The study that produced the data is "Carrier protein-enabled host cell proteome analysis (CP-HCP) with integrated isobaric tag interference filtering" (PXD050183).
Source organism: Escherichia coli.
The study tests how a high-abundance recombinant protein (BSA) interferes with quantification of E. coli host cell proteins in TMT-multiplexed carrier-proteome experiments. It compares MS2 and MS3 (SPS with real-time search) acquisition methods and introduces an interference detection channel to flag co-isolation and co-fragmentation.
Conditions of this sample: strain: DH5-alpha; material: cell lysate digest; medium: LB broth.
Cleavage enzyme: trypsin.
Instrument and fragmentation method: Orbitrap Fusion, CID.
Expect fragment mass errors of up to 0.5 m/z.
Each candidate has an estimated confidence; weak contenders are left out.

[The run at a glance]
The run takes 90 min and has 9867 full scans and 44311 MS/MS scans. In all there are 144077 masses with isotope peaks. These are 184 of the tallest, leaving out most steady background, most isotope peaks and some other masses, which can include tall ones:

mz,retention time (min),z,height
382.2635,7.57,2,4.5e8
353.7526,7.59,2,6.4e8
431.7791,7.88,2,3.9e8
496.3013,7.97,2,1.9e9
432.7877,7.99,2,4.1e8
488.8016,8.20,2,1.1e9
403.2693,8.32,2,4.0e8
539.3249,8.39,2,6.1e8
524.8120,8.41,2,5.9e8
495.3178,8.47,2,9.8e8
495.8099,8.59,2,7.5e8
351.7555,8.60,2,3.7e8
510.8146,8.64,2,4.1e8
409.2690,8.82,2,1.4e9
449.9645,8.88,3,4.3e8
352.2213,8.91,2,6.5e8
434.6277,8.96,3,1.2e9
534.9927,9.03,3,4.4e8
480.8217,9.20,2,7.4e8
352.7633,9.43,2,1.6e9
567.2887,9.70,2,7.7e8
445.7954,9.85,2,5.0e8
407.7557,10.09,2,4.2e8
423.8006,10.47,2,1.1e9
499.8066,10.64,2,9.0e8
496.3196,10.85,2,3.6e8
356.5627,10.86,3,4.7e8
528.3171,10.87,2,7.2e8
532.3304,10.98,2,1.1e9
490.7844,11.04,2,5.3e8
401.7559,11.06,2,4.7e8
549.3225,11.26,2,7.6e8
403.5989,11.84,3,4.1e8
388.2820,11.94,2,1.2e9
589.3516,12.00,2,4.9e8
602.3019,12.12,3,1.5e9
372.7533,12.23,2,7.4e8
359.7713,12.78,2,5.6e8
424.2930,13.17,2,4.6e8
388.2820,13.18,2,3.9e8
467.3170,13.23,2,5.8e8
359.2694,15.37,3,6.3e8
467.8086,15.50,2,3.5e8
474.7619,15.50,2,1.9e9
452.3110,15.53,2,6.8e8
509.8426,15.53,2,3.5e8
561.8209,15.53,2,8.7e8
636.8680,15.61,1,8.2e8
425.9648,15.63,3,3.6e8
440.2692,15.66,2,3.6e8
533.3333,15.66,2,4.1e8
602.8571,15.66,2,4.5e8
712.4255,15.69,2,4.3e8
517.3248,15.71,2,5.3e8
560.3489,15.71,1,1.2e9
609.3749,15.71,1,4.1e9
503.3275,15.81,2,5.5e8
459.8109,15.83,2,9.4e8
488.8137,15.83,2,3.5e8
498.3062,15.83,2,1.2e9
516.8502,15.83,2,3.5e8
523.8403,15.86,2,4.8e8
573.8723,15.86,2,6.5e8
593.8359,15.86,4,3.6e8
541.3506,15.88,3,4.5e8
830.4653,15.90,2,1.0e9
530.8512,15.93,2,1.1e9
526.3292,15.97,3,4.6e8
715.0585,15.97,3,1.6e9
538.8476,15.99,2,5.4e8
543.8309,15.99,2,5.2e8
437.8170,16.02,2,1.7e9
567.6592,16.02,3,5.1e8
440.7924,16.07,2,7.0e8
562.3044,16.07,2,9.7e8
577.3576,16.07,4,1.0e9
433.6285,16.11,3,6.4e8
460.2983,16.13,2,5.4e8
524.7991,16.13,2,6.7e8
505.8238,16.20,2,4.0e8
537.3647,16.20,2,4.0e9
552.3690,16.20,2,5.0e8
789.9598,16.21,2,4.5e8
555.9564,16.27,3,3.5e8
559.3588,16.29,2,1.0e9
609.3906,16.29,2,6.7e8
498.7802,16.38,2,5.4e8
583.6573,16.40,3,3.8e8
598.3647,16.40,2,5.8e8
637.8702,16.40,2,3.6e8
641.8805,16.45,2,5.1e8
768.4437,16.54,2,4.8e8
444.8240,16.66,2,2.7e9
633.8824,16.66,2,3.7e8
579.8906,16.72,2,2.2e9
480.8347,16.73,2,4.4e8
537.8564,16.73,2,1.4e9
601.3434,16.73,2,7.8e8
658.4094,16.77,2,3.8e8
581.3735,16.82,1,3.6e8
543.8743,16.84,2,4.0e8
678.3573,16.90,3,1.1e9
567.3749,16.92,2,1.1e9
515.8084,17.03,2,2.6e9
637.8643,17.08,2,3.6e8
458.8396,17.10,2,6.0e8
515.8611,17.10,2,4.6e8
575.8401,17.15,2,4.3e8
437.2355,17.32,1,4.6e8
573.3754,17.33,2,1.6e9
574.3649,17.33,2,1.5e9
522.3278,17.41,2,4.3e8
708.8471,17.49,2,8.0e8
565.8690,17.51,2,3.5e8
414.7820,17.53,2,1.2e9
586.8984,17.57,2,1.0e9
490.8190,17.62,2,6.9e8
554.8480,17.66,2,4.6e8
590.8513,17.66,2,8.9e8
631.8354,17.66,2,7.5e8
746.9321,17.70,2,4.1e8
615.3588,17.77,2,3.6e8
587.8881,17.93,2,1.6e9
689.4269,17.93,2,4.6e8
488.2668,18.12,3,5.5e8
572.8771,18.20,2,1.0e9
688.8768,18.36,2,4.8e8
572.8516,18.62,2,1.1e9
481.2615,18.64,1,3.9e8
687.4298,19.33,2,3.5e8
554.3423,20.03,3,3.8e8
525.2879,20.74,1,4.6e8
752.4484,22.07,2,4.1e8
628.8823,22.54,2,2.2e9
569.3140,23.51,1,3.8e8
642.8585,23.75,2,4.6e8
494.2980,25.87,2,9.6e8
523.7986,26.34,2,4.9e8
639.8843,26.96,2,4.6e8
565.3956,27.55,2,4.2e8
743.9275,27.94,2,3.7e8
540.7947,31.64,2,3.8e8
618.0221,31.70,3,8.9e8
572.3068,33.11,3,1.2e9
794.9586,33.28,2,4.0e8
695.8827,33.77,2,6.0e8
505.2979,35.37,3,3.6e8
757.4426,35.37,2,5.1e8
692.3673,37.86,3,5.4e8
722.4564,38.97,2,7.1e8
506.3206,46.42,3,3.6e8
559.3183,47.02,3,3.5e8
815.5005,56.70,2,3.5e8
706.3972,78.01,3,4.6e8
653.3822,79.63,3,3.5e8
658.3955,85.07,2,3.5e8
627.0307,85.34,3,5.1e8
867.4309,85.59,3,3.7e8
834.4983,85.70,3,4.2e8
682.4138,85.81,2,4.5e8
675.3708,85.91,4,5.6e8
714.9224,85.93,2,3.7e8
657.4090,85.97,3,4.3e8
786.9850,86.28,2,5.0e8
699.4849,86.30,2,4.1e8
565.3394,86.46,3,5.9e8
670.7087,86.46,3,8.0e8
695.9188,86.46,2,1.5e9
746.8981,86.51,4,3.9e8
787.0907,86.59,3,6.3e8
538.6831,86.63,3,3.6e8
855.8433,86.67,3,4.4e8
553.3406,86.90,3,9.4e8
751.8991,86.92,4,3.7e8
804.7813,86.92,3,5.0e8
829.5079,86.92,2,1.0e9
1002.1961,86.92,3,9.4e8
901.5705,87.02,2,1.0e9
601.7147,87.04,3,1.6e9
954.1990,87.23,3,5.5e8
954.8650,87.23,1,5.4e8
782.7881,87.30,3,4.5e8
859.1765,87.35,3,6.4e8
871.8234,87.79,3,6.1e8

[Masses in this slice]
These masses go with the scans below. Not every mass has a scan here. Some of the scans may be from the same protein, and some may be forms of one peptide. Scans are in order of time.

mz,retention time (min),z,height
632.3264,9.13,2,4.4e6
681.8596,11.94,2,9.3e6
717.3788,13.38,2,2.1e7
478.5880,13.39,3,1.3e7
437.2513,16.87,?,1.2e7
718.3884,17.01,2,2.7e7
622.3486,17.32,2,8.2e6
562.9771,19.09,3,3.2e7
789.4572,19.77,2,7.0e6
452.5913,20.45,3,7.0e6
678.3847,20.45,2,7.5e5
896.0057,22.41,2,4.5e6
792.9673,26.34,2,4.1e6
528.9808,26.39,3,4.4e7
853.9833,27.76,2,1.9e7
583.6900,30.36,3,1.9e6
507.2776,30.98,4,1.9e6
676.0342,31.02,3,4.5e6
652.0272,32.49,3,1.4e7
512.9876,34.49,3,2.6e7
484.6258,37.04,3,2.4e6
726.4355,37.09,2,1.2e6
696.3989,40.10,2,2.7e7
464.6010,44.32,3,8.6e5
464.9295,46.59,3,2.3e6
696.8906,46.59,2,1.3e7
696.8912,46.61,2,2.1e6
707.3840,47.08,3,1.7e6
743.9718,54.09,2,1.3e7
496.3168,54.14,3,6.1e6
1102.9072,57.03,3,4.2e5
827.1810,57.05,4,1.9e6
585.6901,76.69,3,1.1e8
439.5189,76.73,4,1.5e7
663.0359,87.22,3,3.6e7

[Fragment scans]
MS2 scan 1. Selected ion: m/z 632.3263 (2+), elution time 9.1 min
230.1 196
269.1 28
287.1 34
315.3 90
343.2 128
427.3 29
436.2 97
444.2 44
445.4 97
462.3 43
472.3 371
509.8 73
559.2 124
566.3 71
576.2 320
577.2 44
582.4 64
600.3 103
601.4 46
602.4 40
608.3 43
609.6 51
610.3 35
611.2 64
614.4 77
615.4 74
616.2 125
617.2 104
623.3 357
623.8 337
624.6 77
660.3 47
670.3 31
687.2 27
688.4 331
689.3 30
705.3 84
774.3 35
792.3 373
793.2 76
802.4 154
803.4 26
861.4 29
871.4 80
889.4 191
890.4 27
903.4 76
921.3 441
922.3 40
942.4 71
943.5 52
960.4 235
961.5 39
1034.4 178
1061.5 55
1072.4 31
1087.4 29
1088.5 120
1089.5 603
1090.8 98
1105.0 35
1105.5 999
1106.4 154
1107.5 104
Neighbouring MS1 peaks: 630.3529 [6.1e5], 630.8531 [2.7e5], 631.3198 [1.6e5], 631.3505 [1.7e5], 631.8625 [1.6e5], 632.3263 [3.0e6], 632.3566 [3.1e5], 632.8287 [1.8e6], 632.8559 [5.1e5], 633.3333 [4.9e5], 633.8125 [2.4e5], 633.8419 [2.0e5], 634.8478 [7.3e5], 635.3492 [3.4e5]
Peak annotations: 462.3 (y4); 576.2 (y5); 705.3 (y6); 792.3 (y7); 921.3 (y8); 343.2 (b1); 472.3 (b2); 688.4 (b4); 802.4 (b5); 889.4 (b6); 960.4 (b7); 1089.5 (b8); 287.1 (y2-NH3); 687.2 (y6-H2O); 903.4 (y8-H2O); 670.3 (b4-H2O); 871.4 (b6-H2O); 942.4 (b7-H2O); 1072.4 (b8-NH3); 315.3 (a1); 660.3 (a4); 1061.5 (a8); 559.2 (b3 or y5-NH3); 623.3 (parent-H2O^2); 577.2 (y5+i); 689.3 (b4+i); 793.2 (y7+i); 803.4 (b5+i); 890.4 (b6+i); 922.3 (y8+i); 961.5 (b7+i)
Hits:
1) (tmt)-IESENSAER: 99%
Source protein: Small ribosomal subunit protein bS1 (rpsA, P0AG69)

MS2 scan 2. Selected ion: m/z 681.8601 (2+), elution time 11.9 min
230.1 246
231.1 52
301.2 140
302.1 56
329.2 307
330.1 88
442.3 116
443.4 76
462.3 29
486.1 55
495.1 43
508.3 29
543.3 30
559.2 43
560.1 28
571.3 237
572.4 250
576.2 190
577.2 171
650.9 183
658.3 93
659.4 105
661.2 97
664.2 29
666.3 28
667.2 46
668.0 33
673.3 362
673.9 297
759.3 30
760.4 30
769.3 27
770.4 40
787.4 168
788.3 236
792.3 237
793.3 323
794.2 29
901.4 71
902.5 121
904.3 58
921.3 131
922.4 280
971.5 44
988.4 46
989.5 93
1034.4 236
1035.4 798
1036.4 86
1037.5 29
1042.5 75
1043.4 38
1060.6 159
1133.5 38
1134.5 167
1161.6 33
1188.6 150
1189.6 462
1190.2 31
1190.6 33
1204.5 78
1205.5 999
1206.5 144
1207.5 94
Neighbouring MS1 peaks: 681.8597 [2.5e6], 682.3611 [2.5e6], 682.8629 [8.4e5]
Against scan 1, the neutral mass is about 99.07 Da heavier. Shared peaks include scan 1's y4, y5, y7 and y8. Moved by the same mass: scan 1's b1 to 442.3 (b2 here), b2 to 571.3 (b3 here), b4 to 787.4 (b5 here), b5 to 901.4 (b6 here), b6 to 988.4 (b7 here).
Peak annotations: 462.3 (y4); 576.2 (y5); 792.3 (y7); 921.3 (y8); 1034.4 (y9); 329.2 (b1); 442.3 (b2); 571.3 (b3); 658.3 (b4); 787.4 (b5); 901.4 (b6); 988.4 (b7); 1188.6 (b9); 559.2 (y5-NH3); 904.3 (y8-NH3); 770.4 (b5-NH3); 971.5 (b7-NH3); 1042.5 (b8-NH3); 301.2 (a1); 543.3 (a3); 673.3 (parent-H2O^2); 1043.4 (b8-NH3+i)
Hits:
1) (tmt)-VIESENSAER: 99%
Source protein: Small ribosomal subunit protein bS1 (rpsA, P0AG69)

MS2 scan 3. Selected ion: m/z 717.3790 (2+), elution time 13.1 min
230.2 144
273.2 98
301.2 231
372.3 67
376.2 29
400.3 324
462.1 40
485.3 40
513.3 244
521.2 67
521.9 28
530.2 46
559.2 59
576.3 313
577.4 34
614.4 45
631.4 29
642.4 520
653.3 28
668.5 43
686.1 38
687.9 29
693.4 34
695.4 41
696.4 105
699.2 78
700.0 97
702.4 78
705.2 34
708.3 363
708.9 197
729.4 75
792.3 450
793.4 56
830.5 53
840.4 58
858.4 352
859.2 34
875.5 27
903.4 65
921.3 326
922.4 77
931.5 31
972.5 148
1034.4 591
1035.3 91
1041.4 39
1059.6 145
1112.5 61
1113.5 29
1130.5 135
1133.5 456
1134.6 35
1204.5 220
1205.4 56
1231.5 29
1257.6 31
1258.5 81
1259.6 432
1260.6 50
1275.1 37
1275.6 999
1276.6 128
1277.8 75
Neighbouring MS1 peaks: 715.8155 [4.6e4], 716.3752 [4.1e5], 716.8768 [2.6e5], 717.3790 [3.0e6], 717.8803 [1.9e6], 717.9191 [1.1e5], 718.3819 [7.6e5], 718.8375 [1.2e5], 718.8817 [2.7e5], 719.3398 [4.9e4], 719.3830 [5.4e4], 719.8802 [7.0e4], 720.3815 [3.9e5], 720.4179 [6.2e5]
Against scan 2, this peptide measures about 71.04 Da heavier. Shared peaks include that scan's y4, y5, y7, y8 and y9. Shifted by that mass: scan 2's b1 to 400.3 (b2 here), b2 to 513.3 (b3 here), b3 to 642.4 (b4 here), b4 to 729.4 (b5 here), b5 to 858.4 (b6 here).
Peak annotations: 462.1 (y4); 576.3 (y5); 705.2 (y6); 792.3 (y7); 921.3 (y8); 1034.4 (y9); 1133.5 (y10); 301.2 (b1); 400.3 (b2); 513.3 (b3); 642.4 (b4); 729.4 (b5); 858.4 (b6); 972.5 (b7); 1059.6 (b8); 1130.5 (b9); 1259.6 (b10); 559.2 (y5-NH3); 903.4 (y8-H2O); 840.4 (b6-H2O); 1041.4 (b8-H2O); 1112.5 (b9-H2O); 273.2 (a1); 372.3 (a2); 485.3 (a3); 614.4 (a4); 830.5 (a6); 708.3 (parent-H2O^2); 577.4 (y5+i); 793.4 (y7+i); 922.4 (y8+i); 1035.3 (y9+i); 1134.6 (y10+i); 1260.6 (b10+i)
Hits:
1) (tmt)-AVIESENSAER: 99%
Source protein: Small ribosomal subunit protein bS1 (rpsA, P0AG69)

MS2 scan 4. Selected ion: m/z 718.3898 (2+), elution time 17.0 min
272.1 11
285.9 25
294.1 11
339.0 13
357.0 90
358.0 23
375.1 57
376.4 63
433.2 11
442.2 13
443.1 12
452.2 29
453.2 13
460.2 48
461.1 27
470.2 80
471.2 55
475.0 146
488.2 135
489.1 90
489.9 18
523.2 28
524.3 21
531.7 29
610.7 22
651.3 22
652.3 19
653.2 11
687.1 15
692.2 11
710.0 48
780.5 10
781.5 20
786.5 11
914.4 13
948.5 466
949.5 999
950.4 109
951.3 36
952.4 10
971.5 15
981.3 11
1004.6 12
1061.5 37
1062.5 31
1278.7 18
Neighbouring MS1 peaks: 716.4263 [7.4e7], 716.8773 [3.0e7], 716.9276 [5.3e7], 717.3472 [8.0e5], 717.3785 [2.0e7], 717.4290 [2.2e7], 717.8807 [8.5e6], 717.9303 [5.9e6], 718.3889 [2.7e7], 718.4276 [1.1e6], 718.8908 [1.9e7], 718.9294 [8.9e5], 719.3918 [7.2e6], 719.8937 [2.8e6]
Peak annotations: 376.4 (y1); 523.2 (y2); 651.3 (y3); 948.5 (y6); 475.0 (y6^2); 1061.5 (y7); 531.7 (y7^2); 375.1 (b4); 488.2 (b5); 285.9 (b3-H2O); 357.0 (b4-H2O); 470.2 (b5-H2O); 460.2 (a5); 1062.5 (y7+i)
Hits:
1) SESAIPAEQFK(tmt): 99%
Source protein: Small ribosomal subunit protein bS1 (rpsA, P0AG69)

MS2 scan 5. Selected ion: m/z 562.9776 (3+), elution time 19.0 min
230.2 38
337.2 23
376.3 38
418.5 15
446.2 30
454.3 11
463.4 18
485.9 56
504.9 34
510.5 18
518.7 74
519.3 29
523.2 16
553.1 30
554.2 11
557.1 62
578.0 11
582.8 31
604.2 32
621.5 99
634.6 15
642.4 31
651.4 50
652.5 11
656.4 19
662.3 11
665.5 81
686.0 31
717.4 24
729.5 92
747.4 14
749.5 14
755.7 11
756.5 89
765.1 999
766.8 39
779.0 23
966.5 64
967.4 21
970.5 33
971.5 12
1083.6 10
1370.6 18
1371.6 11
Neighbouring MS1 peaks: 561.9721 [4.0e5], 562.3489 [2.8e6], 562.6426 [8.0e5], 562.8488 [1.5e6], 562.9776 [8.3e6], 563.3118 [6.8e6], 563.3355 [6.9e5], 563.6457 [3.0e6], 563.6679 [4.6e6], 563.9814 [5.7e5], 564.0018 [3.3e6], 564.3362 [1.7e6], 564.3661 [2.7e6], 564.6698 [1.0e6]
Peak annotations: 376.3 (y1); 651.4 (y3); 970.5 (y6); 485.9 (y6^2); 1083.6 (y7); 621.5 (y9^2); 686.0 (y10^2); 446.2 (b2); 604.2 (b4); 717.4 (b5); 518.7 (b8^2); 582.8 (b9^2); 557.1 (parent-H2O^3); 652.5 (y3+i); 971.5 (y6+i)
Hits:
1) (tmt)-SESAIPAEQFK(tmt) with a sodium ion in place of a proton (+21.982 Da) (unlocalised): 90%
Source protein: Small ribosomal subunit protein bS1 (rpsA, P0AG69)

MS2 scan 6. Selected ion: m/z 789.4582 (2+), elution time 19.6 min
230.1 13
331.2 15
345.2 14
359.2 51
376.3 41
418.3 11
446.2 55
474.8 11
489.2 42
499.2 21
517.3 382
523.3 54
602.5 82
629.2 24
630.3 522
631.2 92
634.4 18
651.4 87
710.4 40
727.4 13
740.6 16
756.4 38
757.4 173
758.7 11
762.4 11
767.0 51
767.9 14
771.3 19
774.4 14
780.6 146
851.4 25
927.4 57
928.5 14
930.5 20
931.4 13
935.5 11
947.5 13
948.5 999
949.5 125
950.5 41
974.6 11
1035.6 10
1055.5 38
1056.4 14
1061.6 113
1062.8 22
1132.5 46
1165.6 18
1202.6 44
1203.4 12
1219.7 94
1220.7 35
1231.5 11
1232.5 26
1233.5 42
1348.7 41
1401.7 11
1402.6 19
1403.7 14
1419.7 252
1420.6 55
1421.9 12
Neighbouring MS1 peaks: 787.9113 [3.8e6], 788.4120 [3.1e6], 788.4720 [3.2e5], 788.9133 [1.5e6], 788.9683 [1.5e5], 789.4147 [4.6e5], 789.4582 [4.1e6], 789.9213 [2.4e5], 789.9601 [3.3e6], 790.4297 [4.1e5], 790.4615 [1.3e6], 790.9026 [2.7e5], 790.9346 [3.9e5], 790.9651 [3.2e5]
Compared with scan 4, this peptide measures about 142.14 Da heavier. The peaks in common include that scan's y1, y2, y3, y6 and y7. Moved by the same mass: that scan's b4 to 517.3 (b3 here), b5 to 630.3 (b4 here).
Peak annotations: 376.3 (y1); 523.3 (y2); 651.4 (y3); 851.4 (y5); 948.5 (y6); 1061.6 (y7); 1132.5 (y8); 1219.7 (y9); 446.2 (b2); 517.3 (b3); 630.3 (b4); 727.4 (b5); 927.4 (b7); 1055.5 (b8); 1202.6 (b9); 499.2 (b3-H2O); 710.4 (b5-NH3); 489.2 (a3); 780.6 (parent-H2O^2); 631.2 (b4+i); 928.5 (b7+i); 949.5 (y6+i); 1056.4 (b8+i); 1062.8 (y7+i); 1203.4 (b9+i); 1220.7 (y9+i)
Hits:
1) (tmt)-ESAIPAEQFK(tmt): 99%
Source protein: Small ribosomal subunit protein bS1 (rpsA, P0AG69)

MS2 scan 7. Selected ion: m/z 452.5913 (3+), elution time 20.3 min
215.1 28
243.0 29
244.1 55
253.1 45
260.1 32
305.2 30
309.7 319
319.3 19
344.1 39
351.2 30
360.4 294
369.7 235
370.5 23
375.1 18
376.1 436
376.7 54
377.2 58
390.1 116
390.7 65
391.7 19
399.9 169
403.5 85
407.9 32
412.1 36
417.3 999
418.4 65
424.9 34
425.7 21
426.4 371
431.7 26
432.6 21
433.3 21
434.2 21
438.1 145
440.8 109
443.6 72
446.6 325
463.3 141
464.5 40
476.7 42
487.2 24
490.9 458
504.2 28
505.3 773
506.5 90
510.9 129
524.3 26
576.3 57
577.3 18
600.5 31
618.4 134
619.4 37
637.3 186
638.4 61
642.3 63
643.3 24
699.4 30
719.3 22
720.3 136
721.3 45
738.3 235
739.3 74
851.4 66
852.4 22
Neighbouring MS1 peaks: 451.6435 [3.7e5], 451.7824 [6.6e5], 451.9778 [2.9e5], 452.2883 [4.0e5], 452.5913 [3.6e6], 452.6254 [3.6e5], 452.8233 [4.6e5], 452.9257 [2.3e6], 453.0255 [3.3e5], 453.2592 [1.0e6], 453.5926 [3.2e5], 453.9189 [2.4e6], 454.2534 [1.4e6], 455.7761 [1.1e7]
Peak annotations: 376.1 (y1); 505.3 (y2); 618.4 (y3); 309.7 (y3^2); 719.3 (y4); 360.4 (y4^2); 524.3 (b4); 637.3 (b5); 738.3 (b6); 369.7 (b6^2); 851.4 (b7); 426.4 (b7^2); 490.9 (b8^2); 720.3 (b6-H2O); 417.3 (y5^2 or b7-H2O^2); 446.6 (parent-H2O^3); 506.5 (y2+i); 619.4 (y3+i); 638.4 (b5+i); 721.3 (b6-H2O+i); 739.3 (b6+i); 852.4 (b7+i)
Hits:
1) HEAWITLEK(tmt): 99%
Source protein: Small ribosomal subunit protein bS1 (rpsA, P0AG69)

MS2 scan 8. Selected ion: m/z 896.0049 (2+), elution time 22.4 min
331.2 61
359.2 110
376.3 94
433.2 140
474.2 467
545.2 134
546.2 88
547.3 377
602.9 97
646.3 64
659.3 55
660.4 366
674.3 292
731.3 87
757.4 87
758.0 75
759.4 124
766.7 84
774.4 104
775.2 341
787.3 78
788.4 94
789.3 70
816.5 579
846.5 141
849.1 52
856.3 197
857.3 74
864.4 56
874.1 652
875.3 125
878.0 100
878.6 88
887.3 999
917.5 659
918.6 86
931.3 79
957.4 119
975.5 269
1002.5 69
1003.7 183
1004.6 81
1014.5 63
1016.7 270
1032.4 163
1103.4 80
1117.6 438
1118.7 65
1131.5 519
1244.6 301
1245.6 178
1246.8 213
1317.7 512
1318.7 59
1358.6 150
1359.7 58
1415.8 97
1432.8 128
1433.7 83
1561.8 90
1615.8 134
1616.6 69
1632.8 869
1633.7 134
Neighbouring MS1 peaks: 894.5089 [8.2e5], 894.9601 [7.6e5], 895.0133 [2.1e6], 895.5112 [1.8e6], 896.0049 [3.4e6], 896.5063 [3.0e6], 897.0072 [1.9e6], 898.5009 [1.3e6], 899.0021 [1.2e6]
Peak annotations: 376.3 (y1); 433.2 (y2); 547.3 (y3); 660.4 (y4); 759.4 (y5); 816.5 (y6); 917.5 (y7); 1016.7 (y8); 1117.6 (y9); 1246.8 (y10); 1317.7 (y11); 659.3 (y11^2); 1432.8 (y12); 359.2 (b1); 474.2 (b2); 545.2 (b3); 674.3 (b4); 775.2 (b5); 975.5 (b7); 1032.4 (b8); 1131.5 (b9); 1244.6 (b10); 1358.6 (b11); 1415.8 (b12); 757.4 (b5-H2O); 856.3 (b6-H2O); 957.4 (b7-H2O); 1014.5 (b8-H2O); 331.2 (a1); 646.3 (a4); 887.3 (parent-H2O^2); 857.3 (b6-H2O+i); 918.6 (y7+i); 1118.7 (y9+i); 1245.6 (b10+i); 1318.7 (y11+i); 1359.7 (b11+i); 1433.7 (y12+i)
Hits:
1) (tmt)-EDAETVTGVINGK(tmt): 99%
Source protein: Small ribosomal subunit protein bS1 (rpsA, P0AG69)

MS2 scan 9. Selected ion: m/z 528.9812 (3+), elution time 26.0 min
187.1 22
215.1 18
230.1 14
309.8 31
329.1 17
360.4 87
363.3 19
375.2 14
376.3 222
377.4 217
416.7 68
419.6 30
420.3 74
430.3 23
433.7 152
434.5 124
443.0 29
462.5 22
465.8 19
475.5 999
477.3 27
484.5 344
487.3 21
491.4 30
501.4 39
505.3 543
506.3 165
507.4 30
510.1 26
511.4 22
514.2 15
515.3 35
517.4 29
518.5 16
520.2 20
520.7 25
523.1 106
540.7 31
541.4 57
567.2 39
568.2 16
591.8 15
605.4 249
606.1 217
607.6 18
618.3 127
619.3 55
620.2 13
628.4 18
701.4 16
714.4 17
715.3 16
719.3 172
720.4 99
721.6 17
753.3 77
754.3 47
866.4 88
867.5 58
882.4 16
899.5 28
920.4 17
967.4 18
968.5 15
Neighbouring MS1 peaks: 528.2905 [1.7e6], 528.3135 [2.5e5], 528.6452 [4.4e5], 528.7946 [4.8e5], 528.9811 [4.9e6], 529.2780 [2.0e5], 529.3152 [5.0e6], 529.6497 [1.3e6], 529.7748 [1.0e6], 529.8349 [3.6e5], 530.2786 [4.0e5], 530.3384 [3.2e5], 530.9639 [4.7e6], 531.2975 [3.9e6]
Compared with scan 7, the neutral mass is about 229.17 Da heavier. Recurring here: scan 7's y1, y2, y3, y3^2, y4 and y4^2. Moved by the same mass, divided by the ion's charge: scan 7's b4 to 753.3, b5 to 866.4, b6 to 967.4, b6^2 to 484.5, b7^2 to 540.7.
Peak annotations: 376.3 (y1); 505.3 (y2); 618.3 (y3); 309.8 (y3^2); 719.3 (y4); 360.4 (y4^2); 416.7 (y5^2); 567.2 (b3); 753.3 (b4); 866.4 (b5); 433.7 (b5^2); 967.4 (b6); 484.5 (b6^2); 540.7 (b7^2); 605.4 (b8^2); 487.3 (y2-H2O); 475.5 (b6-H2O^2); 523.1 (parent-H2O^3); 506.3 (y2+i); 568.2 (b3+i); 619.3 (y3+i); 720.4 (y4+i); 754.3 (b4+i); 867.5 (b5+i)
Hits:
1) (tmt)-HEAWITLEK(tmt): 99%
Source protein: Small ribosomal subunit protein bS1 (rpsA, P0AG69)

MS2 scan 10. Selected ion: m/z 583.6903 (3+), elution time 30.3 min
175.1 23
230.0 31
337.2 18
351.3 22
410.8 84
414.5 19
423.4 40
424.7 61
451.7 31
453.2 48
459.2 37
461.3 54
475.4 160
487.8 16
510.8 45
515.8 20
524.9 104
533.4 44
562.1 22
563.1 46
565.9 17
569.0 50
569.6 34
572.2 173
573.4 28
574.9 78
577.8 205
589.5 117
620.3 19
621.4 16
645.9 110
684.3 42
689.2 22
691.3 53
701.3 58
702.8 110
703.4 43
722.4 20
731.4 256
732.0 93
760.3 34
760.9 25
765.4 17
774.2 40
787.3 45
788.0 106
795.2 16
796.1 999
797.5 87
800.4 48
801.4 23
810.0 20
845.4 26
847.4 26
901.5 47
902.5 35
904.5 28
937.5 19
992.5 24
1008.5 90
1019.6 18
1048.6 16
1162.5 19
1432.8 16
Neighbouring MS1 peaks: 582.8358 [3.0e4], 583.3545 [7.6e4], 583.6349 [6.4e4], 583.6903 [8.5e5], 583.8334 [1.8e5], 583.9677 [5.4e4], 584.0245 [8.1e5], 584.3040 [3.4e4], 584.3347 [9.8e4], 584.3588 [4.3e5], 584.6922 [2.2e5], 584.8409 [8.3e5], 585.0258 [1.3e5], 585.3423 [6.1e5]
Peak annotations: 175.1 (y1); 459.2 (y4); 230.0 (y4^2); 572.2 (y5); 800.4 (y7); 901.5 (y8); 451.7 (y8^2); 1162.5 (y11); 424.7 (b4^2); 475.4 (b5^2); 589.5 (b7^2); 645.9 (b8^2); 702.8 (b9^2); 731.4 (b10^2); 788.0 (b11^2); 524.9 (y9^2 or b6^2); 577.8 (parent-H2O^3); 573.4 (y5+i); 801.4 (y7+i)
Hits:
1) (tmt)-K(tmt)GGFTVELNGIR: 99%
Source protein: Small ribosomal subunit protein bS1 (rpsA, P0AG69)

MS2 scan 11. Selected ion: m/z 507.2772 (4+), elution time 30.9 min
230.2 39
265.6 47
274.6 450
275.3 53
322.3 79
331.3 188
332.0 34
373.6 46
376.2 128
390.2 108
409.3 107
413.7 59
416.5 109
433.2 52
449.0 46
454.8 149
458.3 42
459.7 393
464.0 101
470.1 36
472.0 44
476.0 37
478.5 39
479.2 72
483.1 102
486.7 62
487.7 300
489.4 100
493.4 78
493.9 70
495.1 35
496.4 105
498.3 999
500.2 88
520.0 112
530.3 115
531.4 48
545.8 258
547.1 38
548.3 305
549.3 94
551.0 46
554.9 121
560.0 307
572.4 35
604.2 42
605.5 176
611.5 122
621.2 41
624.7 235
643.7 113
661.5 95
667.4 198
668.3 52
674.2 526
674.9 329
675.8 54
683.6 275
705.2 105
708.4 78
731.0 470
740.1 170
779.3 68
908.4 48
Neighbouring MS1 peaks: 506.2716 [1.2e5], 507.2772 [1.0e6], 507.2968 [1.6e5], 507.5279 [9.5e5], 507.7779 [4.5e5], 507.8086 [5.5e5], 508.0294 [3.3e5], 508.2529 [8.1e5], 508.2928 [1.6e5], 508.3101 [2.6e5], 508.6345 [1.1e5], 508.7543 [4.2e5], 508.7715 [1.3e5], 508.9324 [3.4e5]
Peak annotations: 376.2 (y1); 433.2 (y2); 548.3 (y3); 274.6 (y3^2); 661.5 (y4); 331.3 (y4^2); 409.3 (y6^2); 459.7 (y7^2); 560.0 (y9^2); 708.4 (b4); 779.3 (b5); 908.4 (b6); 554.9 (b8^2); 605.5 (b9^2); 683.6 (b11^2); 740.1 (b12^2); 530.3 (y3-H2O); 496.4 (b7-H2O^2); 545.8 (b8-H2O^2); 674.2 (b11-H2O^2); 731.0 (b12-H2O^2); 624.7 (y10^2 or b10-H2O^2); 531.4 (y3-H2O+i); 549.3 (y3+i)
Hits:
1) (tmt)-AYEDAETVTGVIN(deam)GK(tmt): 98%
Source protein: Small ribosomal subunit protein bS1 (rpsA, P0AG69)

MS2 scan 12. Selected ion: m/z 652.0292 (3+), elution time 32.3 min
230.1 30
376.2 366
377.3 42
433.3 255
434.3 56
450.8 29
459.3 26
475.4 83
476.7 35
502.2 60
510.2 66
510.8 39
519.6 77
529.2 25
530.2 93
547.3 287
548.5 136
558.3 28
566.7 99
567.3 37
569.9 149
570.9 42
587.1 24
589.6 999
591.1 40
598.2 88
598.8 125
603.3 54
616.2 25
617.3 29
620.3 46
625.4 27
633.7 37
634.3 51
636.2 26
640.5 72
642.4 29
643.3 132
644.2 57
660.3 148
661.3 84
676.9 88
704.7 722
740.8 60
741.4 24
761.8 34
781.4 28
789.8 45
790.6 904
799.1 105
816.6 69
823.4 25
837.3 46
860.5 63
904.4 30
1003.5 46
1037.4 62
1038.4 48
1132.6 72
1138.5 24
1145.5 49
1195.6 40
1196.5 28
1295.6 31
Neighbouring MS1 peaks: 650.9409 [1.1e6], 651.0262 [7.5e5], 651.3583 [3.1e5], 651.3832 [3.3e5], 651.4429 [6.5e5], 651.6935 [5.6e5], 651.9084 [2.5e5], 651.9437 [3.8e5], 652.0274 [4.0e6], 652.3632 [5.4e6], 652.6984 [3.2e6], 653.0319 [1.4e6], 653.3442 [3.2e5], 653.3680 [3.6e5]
Relative to scan 8, the neutral mass is about 163.07 Da heavier. Shared peaks include scan 8's y1, y2, y3, y4 and y6. Moved by the same mass: that scan's b4 to 837.3 (b5 here), b7 to 1138.5 (b8 here), b8 to 1195.6 (b9 here).
Peak annotations: 376.2 (y1); 433.3 (y2); 547.3 (y3); 660.3 (y4); 816.6 (y6); 459.3 (y7^2); 837.3 (b5); 1037.4 (b7); 1138.5 (b8); 569.9 (b8^2); 1195.6 (b9); 598.2 (b9^2); 704.7 (b11^2); 530.2 (y3-NH3); 642.4 (y4-H2O); 643.3 (y4-NH3); 510.2 (b7-H2O^2); 589.6 (b9-H2O^2); 377.3 (y1+i); 434.3 (y2+i); 548.5 (y3+i); 644.2 (y4-NH3+i); 661.3 (y4+i); 1038.4 (b7+i); 1196.5 (b9+i)
Hits:
1) (tmt)-YEDAETVTGVINGK(tmt): 99%
Source protein: Small ribosomal subunit protein bS1 (rpsA, P0AG69)

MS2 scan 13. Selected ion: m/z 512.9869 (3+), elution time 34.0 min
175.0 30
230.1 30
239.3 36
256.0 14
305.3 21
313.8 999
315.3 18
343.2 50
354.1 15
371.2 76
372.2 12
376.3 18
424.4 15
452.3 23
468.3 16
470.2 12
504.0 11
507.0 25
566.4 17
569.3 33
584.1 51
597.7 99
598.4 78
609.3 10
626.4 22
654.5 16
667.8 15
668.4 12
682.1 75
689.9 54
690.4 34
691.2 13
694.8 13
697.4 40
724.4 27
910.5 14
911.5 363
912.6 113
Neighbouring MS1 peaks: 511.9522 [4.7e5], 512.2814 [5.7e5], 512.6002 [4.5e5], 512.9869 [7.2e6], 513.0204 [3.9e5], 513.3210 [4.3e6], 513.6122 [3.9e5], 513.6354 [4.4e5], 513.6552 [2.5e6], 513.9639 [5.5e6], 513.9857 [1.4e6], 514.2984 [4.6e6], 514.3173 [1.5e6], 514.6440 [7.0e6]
Peak annotations: 175.0 (y1); 626.4 (y5); 313.8 (y5^2); 597.7 (y11^2); 343.2 (b1); 697.4 (b5); 911.5 (b7); 584.1 (b9^2); 682.1 (b11^2); 724.4 (y6-NH3); 507.0 (parent-H2O^3); 912.6 (b7+i)
Hits:
1) (tmt)-LPGSLVDVRPVR: 99%
Source protein: Small ribosomal subunit protein bS1 (rpsA, P0AG69)

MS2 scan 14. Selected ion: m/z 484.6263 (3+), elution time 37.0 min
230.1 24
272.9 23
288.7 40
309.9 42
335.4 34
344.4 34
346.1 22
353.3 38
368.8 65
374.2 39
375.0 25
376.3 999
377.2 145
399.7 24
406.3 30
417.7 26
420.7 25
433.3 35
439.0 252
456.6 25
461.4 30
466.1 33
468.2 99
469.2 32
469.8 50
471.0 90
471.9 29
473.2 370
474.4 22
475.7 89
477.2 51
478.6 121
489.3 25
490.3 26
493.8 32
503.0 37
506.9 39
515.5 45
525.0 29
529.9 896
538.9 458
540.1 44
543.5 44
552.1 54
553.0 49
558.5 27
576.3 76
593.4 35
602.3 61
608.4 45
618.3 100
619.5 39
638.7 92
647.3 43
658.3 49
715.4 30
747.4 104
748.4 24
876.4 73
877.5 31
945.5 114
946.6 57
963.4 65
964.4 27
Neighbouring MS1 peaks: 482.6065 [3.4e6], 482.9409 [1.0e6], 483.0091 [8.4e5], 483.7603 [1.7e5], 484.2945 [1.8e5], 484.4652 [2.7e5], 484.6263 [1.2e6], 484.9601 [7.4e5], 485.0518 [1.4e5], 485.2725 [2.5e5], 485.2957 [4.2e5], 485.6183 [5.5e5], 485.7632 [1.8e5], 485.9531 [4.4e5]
Peak annotations: 376.3 (y1); 489.3 (y2); 576.3 (y3); 353.3 (y4^2); 417.7 (y5^2); 471.0 (b2); 618.3 (b3); 747.4 (b4); 876.4 (b5); 439.0 (b5^2); 538.9 (b7^2); 945.5 (b6-H2O); 473.2 (b6-H2O^2); 529.9 (b7-H2O^2); 478.6 (parent-H2O^3); 377.2 (y1+i); 471.9 (b2+i); 619.5 (b3+i); 748.4 (b4+i); 877.5 (b5+i); 946.6 (b6-H2O+i)
Hits:
1) (tmt)-QLFEESLK(tmt): 99%
Source protein: Small ribosomal subunit protein bS1 (rpsA, P0AG69)

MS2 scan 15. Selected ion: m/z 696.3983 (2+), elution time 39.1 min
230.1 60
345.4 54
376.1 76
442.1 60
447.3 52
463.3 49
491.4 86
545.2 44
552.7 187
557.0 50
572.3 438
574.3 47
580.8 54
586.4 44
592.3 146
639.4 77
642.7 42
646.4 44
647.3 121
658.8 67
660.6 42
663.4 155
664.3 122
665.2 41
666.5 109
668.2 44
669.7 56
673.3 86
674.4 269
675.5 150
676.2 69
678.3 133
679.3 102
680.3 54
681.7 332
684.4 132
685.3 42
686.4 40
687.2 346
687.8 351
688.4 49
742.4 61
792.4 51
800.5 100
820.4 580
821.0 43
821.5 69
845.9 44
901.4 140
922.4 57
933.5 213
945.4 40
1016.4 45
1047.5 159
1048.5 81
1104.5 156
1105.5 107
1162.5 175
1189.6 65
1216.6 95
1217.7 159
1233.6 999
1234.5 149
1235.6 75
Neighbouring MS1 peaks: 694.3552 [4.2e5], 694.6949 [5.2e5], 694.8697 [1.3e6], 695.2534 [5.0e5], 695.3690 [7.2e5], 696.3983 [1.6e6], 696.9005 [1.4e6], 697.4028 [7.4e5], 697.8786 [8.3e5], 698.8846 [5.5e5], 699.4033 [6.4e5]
Against scan 10, this peptide measures about 357.27 Da lighter. Recurring here: scan 10's y5, y7 and y8.
Peak annotations: 572.3 (y5); 800.5 (y7); 901.4 (y8); 491.4 (b3); 592.3 (b4); 820.4 (b6); 933.5 (b7); 1047.5 (b8); 1104.5 (b9); 1217.7 (b10); 442.1 (y4-NH3); 574.3 (b4-H2O); 673.3 (b5-H2O); 463.3 (a3); 663.4 (a5); 792.4 (a6); 1189.6 (a10); 687.8 (parent-H2O^2)
Hits:
1) (tmt)-GGFTVELNGIR: 99%
Source protein: Small ribosomal subunit protein bS1 (rpsA, P0AG69)

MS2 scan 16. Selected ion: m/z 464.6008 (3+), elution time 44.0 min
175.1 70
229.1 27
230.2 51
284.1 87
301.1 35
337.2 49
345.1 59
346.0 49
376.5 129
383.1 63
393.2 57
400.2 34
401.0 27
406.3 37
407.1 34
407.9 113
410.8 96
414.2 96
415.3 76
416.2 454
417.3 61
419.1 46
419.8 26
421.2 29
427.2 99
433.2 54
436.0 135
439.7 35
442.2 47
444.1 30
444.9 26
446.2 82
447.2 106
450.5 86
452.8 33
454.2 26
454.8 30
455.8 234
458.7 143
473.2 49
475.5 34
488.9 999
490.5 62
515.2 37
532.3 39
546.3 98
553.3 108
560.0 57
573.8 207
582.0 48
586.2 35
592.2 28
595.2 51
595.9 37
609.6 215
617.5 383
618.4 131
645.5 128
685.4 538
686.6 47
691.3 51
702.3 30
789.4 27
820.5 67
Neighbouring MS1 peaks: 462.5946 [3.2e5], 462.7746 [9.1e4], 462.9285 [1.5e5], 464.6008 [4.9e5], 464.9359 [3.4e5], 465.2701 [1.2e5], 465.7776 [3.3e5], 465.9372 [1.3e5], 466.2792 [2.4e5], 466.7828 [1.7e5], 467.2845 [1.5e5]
Against scan 10, the neutral mass is about 357.27 Da lighter. The peaks in common include scan 10's y1. Shifted by that mass, divided by the ion's charge: that scan's b7^2 to 410.8 (b6^2 here), b11^2 to 609.6 (b10^2 here).
Peak annotations: 175.1 (y1); 345.1 (y3); 592.2 (b4); 691.3 (b5); 820.5 (b6); 410.8 (b6^2); 609.6 (b10^2); 553.3 (y10^2 or b9^2)
Hits:
1) (tmt)-GGFTVELNGIR: 90%
Source protein: Small ribosomal subunit protein bS1 (rpsA, P0AG69)

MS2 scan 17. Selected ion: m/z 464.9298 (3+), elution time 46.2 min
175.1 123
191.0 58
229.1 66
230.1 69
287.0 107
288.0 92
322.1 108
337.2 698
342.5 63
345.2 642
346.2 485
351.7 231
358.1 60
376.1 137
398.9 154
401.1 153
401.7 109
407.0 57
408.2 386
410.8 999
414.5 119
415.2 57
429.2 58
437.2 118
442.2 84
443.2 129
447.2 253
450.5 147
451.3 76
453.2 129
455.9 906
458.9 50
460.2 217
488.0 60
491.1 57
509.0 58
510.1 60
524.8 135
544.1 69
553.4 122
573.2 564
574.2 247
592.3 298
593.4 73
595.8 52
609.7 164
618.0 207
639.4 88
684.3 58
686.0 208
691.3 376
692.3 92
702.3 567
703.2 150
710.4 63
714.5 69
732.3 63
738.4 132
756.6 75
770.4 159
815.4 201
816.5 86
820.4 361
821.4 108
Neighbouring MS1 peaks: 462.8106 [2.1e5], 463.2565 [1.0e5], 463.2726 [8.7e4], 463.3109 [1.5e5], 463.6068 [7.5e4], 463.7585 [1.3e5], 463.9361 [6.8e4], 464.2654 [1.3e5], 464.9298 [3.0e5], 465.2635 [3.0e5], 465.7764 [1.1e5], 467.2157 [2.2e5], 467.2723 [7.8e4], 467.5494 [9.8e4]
Compared with scan 15, this peptide measures about 0.99 Da heavier. Shared peaks include that scan's b3, b4 and b6.
Peak annotations: 175.1 (y1); 345.2 (y3); 460.2 (y4); 573.2 (y5); 702.3 (y6); 351.7 (y6^2); 401.1 (y7^2); 491.1 (b3); 592.3 (b4); 691.3 (b5); 820.4 (b6); 410.8 (b6^2); 524.8 (b8^2); 553.4 (b9^2); 609.7 (b10^2); 442.2 (y4-H2O); 684.3 (y6-H2O); 337.2 (b5-H2O^2); 287.0 (y5^2 or b1); 574.2 (y5+i); 593.4 (b4+i); 692.3 (b5+i); 703.2 (y6+i); 821.4 (b6+i)
Hits:
1) (tmt)-GGFTVELN(deam)GIR: 99%
Source protein: Small ribosomal subunit protein bS1 (rpsA, P0AG69)

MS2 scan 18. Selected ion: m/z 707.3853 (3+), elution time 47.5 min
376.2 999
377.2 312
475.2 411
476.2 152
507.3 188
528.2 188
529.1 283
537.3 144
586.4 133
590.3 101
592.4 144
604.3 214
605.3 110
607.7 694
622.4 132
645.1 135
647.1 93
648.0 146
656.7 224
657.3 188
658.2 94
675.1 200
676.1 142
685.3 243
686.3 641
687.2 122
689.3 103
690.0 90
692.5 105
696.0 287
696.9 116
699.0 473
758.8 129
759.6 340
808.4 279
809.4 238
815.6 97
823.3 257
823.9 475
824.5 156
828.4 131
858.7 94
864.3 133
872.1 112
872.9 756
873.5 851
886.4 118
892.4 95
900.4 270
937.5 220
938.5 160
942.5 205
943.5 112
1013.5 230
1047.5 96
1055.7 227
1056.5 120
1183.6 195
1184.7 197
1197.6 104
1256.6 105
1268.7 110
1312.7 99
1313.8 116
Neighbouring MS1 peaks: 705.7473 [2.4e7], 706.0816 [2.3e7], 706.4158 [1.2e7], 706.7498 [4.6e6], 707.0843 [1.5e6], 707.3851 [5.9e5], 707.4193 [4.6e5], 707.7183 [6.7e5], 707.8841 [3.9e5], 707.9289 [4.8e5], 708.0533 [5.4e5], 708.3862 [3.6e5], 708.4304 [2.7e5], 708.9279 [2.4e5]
Peak annotations: 376.2 (y1); 475.2 (y2); 604.3 (y3); 808.4 (y5); 937.5 (y6); 590.3 (y8^2); 647.1 (y9^2); 824.5 (y12^2); 828.4 (b5); 942.5 (b6); 1055.7 (b7); 528.2 (b7^2); 1183.6 (b8); 592.4 (b8^2); 1312.7 (b9); 656.7 (b9^2); 685.3 (b10^2); 823.3 (b12^2); 872.9 (b13^2); 1047.5 (y7-H2O); 586.4 (b3 or y3-H2O); 758.8 (b11^2 or y11-H2O^2); 377.2 (y1+i); 476.2 (y2+i); 605.3 (y3+i); 938.5 (y6+i); 943.5 (b6+i); 1056.5 (b7+i)
Hits:
1) (tmt)-DQLLENLQEGM(ox)EVK(tmt): 99%
Source protein: Small ribosomal subunit protein bS1 (rpsA, P0AG69)

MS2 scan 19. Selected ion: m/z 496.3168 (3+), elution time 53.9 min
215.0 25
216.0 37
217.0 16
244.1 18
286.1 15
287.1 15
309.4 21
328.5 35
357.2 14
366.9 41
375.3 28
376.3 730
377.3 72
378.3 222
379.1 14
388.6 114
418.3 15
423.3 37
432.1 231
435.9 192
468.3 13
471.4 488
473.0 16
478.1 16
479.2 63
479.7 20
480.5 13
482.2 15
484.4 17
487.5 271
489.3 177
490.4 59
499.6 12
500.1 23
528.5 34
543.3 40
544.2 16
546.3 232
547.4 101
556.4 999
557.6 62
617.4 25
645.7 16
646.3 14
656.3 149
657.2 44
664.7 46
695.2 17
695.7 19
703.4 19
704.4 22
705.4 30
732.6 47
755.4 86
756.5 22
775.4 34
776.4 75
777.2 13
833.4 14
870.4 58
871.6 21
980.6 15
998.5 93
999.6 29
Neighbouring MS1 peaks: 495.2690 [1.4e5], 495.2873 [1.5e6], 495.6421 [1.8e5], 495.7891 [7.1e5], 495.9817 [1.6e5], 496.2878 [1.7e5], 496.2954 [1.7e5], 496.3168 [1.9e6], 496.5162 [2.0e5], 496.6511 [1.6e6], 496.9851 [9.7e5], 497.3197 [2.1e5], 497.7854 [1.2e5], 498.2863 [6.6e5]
Peak annotations: 376.3 (y1); 489.3 (y2); 546.3 (y3); 617.4 (y4); 309.4 (y4^2); 366.9 (y5^2); 543.3 (b3); 656.3 (b4); 755.4 (b5); 378.3 (b5^2); 870.4 (b6); 435.9 (b6^2); 471.4 (b7^2); 998.5 (b8); 556.4 (b9^2); 377.3 (y1+i); 490.4 (y2+i); 544.2 (b3+i); 547.4 (y3+i); 657.2 (b4+i); 756.5 (b5+i); 871.6 (b6+i); 999.6 (b8+i)
Hits:
1) (tmt)-DVVLVDAGLK(tmt): 99%
Source protein: Small ribosomal subunit protein bS1 (rpsA, P0AG69)

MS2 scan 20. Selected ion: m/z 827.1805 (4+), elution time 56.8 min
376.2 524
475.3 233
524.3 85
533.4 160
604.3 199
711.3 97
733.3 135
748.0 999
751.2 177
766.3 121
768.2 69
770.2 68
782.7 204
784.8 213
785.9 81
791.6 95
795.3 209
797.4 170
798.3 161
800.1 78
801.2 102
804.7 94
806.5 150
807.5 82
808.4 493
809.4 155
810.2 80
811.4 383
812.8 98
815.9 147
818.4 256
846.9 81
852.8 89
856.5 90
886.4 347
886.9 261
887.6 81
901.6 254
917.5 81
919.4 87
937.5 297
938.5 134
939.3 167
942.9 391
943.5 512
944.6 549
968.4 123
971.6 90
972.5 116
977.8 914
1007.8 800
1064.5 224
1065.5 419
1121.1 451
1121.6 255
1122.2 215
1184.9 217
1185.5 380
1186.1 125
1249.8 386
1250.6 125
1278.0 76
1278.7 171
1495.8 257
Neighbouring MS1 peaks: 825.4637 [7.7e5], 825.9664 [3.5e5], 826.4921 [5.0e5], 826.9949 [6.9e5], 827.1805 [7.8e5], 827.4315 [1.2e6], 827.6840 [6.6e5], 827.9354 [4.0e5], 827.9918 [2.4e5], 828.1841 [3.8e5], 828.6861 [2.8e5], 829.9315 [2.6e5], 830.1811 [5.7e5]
Against scan 18, the neutral mass is about 1185.56 Da heavier. The peaks in common include scan 18's y1, y2, y3, y5 and y6. Moved by the same mass, divided by the ion's charge: that scan's b7^2 to 1121.1 (b18^2 here), b8^2 to 1185.5 (b19^2 here), b9^2 to 1249.8 (b20^2 here), b10^2 to 1278.0 (b21^2 here).
Peak annotations: 376.2 (y1); 475.3 (y2); 604.3 (y3); 808.4 (y5); 937.5 (y6); 1065.5 (y7); 533.4 (y7^2); 768.2 (y11^2); 972.5 (b7); 766.3 (b12^2); 886.4 (b14^2); 942.9 (b15^2); 1007.8 (b16^2); 1064.5 (b17^2); 1121.1 (b18^2); 1185.5 (b19^2); 1249.8 (b20^2); 1278.0 (b21^2); 711.3 (y10^2 or b5-H2O); 809.4 (y5+i); 938.5 (y6+i)
Hits:
1) (tmt)-AVIESENSAERDQLLENLQEGM(ox)EVK(tmt): 99%
Source protein: Small ribosomal subunit protein bS1 (rpsA, P0AG69)

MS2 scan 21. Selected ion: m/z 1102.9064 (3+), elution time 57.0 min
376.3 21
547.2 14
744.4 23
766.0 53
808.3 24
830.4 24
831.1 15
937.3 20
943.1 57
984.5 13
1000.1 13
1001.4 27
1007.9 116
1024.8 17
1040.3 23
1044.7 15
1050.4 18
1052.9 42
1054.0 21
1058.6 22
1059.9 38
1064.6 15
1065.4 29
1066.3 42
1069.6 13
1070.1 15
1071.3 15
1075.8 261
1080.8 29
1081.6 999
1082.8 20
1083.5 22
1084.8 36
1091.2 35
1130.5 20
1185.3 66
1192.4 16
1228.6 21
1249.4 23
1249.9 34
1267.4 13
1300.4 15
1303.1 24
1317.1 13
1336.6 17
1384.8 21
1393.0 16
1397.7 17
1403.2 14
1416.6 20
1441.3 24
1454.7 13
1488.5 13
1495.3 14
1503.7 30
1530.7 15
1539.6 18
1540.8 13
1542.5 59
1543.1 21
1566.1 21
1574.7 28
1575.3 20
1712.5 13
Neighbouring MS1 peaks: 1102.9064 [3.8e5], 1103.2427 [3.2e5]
Peak annotations: 808.3 (y5); 937.3 (y6); 1066.3 (y7); 1503.7 (y24^2); 1130.5 (b9); 1530.7 (b12); 766.0 (b12^2); 943.1 (b15^2); 1007.9 (b16^2); 1185.3 (b19^2); 1249.9 (b20^2)
Hits:
1) (tmt)-AVIESENSAERDQLLENLQ(deam)EGM(ox)EVK(tmt): 40%
2) (tmt)-AVIESENSAERDQ(deam)LLENLQEGM(ox)EVK(tmt): 25%
3) (tmt)-AVIESENSAERDQLLENLQEGM(ox)EVK(tmt) at M+1: 20%
4) (tmt)-AVIESENSAERDQLLEN(deam)LQEGM(ox)EVK(tmt): 10%
Source protein: Small ribosomal subunit protein bS1 (rpsA, P0AG69)

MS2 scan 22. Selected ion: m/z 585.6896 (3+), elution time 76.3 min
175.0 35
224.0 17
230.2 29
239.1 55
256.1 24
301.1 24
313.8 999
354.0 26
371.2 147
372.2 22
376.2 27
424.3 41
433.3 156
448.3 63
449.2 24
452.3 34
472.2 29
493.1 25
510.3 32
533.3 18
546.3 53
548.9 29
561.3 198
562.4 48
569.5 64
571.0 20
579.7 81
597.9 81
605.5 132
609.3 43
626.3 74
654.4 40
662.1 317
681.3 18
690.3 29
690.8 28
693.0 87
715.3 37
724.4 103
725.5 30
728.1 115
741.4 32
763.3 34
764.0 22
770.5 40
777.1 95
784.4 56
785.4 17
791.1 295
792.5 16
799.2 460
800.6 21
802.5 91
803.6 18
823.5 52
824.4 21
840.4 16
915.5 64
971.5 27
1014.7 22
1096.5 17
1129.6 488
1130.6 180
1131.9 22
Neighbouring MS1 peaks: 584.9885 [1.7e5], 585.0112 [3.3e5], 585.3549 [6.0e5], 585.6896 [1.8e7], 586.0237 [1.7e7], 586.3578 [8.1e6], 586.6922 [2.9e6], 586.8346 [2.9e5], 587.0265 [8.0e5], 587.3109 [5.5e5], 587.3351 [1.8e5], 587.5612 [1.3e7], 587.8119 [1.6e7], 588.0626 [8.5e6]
Compared with scan 13, the neutral mass is about 218.11 Da heavier. Recurring here: scan 13's y1, y5, y5^2 and y11^2. Shifted by that mass, divided by the ion's charge: that scan's b1 to 561.3 (b3 here), b5 to 915.5 (b7 here), b7 to 1129.6 (b9 here), b9^2 to 693.0 (b11^2 here), b11^2 to 791.1 (b13^2 here).
Peak annotations: 175.0 (y1); 371.2 (y3); 626.3 (y5); 313.8 (y5^2); 840.4 (y7); 597.9 (y11^2); 654.4 (y12^2); 728.1 (y13^2); 301.1 (b1); 448.3 (b2); 561.3 (b3); 715.3 (b5); 802.5 (b6); 915.5 (b7); 1014.7 (b8); 1129.6 (b9); 693.0 (b11^2); 791.1 (b13^2); 510.3 (y4-NH3); 609.3 (y5-NH3); 724.4 (y6-NH3); 823.5 (y7-NH3); 784.4 (b6-H2O); 579.7 (parent-H2O^3); 372.2 (y3+i); 562.4 (b3+i); 725.5 (y6-NH3+i); 785.4 (b6-H2O+i); 803.6 (b6+i); 824.4 (y7-NH3+i); 1130.6 (b9+i)
Hits:
1) (tmt)-AFLPGSLVDVRPVR: 99%
Source protein: Small ribosomal subunit protein bS1 (rpsA, P0AG69)

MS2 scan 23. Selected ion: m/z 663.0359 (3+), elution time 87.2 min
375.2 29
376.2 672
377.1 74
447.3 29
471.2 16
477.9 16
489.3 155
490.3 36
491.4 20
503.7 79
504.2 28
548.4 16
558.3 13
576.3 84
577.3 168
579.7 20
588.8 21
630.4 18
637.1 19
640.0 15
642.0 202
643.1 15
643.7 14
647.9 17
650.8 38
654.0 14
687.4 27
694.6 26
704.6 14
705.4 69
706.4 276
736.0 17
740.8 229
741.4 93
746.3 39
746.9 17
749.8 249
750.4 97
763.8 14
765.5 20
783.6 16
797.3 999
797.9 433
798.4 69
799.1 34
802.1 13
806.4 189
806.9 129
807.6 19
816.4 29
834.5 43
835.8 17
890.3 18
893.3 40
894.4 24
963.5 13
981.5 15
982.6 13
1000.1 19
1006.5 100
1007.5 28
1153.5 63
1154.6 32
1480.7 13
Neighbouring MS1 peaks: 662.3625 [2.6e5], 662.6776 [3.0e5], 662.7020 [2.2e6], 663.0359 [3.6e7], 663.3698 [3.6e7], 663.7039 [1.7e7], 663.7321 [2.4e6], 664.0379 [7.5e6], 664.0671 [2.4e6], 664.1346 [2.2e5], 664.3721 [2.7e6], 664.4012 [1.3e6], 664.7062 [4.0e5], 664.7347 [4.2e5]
Compared with scan 14, this peptide measures about 535.23 Da heavier. Recurring here: that scan's y1, y2 and y3. Shifted by that mass, divided by the ion's charge: scan 14's b2 to 1006.5 (b7 here), b3 to 1153.5 (b8 here), b5^2 to 706.4 (b10^2 here), b7^2 to 806.4 (b12^2 here).
Peak annotations: 376.2 (y1); 489.3 (y2); 576.3 (y3); 705.4 (y4); 834.5 (y5); 981.5 (y6); 893.3 (b6); 447.3 (b6^2); 1006.5 (b7); 503.7 (b7^2); 1153.5 (b8); 577.3 (b8^2); 642.0 (b9^2); 706.4 (b10^2); 749.8 (b11^2); 806.4 (b12^2); 687.4 (y4-H2O); 816.4 (y5-H2O); 740.8 (b11-H2O^2); 797.3 (b12-H2O^2); 377.1 (y1+i); 490.3 (y2+i); 894.4 (b6+i); 1007.5 (b7+i); 1154.6 (b8+i)
Hits:
1) (tmt)-TESFAQLFEESLK(tmt): 99%
Source protein: Small ribosomal subunit protein bS1 (rpsA, P0AG69)

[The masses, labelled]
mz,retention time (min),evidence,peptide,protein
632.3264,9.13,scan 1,(tmt)-IESENSAER,rpsA
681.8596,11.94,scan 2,(tmt)-VIESENSAER,rpsA
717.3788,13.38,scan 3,(tmt)-AVIESENSAER,rpsA
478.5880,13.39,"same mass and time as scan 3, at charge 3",(tmt)-AVIESENSAER,rpsA
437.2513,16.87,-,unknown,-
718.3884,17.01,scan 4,SESAIPAEQFK(tmt),rpsA
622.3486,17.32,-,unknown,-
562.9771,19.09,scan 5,"(tmt)-SESAIPAEQFK(tmt) plus a sodium ion in place of a proton (+21.982 Da), site not determined",rpsA
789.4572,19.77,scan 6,(tmt)-ESAIPAEQFK(tmt),rpsA
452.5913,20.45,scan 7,HEAWITLEK(tmt),rpsA
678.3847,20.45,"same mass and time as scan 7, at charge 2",HEAWITLEK(tmt),rpsA
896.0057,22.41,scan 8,(tmt)-EDAETVTGVINGK(tmt),rpsA
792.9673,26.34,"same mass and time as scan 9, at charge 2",(tmt)-HEAWITLEK(tmt),rpsA
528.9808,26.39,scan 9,(tmt)-HEAWITLEK(tmt),rpsA
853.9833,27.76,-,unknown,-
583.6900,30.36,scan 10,(tmt)-K(tmt)GGFTVELNGIR,rpsA
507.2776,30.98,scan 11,(tmt)-AYEDAETVTGVIN(deam)GK(tmt),rpsA
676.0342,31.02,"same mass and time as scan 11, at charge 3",(tmt)-AYEDAETVTGVIN(deam)GK(tmt),rpsA
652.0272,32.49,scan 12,(tmt)-YEDAETVTGVINGK(tmt),rpsA
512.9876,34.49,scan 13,(tmt)-LPGSLVDVRPVR,rpsA
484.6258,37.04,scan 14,(tmt)-QLFEESLK(tmt),rpsA
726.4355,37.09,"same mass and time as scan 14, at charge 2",(tmt)-QLFEESLK(tmt),rpsA
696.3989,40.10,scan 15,(tmt)-GGFTVELNGIR,rpsA
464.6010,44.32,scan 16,(tmt)-GGFTVELNGIR,rpsA
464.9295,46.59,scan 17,(tmt)-GGFTVELN(deam)GIR,rpsA
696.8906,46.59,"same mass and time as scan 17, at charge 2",(tmt)-GGFTVELN(deam)GIR,rpsA
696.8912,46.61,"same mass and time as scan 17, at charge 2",(tmt)-GGFTVELN(deam)GIR,rpsA
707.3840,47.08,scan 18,(tmt)-DQLLENLQEGM(ox)EVK(tmt),rpsA
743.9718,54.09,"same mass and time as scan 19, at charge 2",(tmt)-DVVLVDAGLK(tmt),rpsA
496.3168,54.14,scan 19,(tmt)-DVVLVDAGLK(tmt),rpsA
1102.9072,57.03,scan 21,(tmt)-AVIESENSAERDQLLENLQ(deam)EGM(ox)EVK(tmt) (modification uncertain),rpsA
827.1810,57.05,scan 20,(tmt)-AVIESENSAERDQLLENLQEGM(ox)EVK(tmt),rpsA
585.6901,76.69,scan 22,(tmt)-AFLPGSLVDVRPVR,rpsA
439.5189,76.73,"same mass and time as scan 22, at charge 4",(tmt)-AFLPGSLVDVRPVR,rpsA
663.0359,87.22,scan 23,(tmt)-TESFAQLFEESLK(tmt),rpsA

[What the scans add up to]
- Scans 1, 2, 3, 4, 5, 6, 7, 8, 9, 10, 11, 12, 13, 14, 15, 16, 17, 18, 19, 20, 21, 22 and 23: 18 peptides of Small ribosomal subunit protein bS1 (rpsA, P0AG69). These scans cover residues 2-14, 34-54, 92-115, 117-142 and 172-196 of its 557 residues.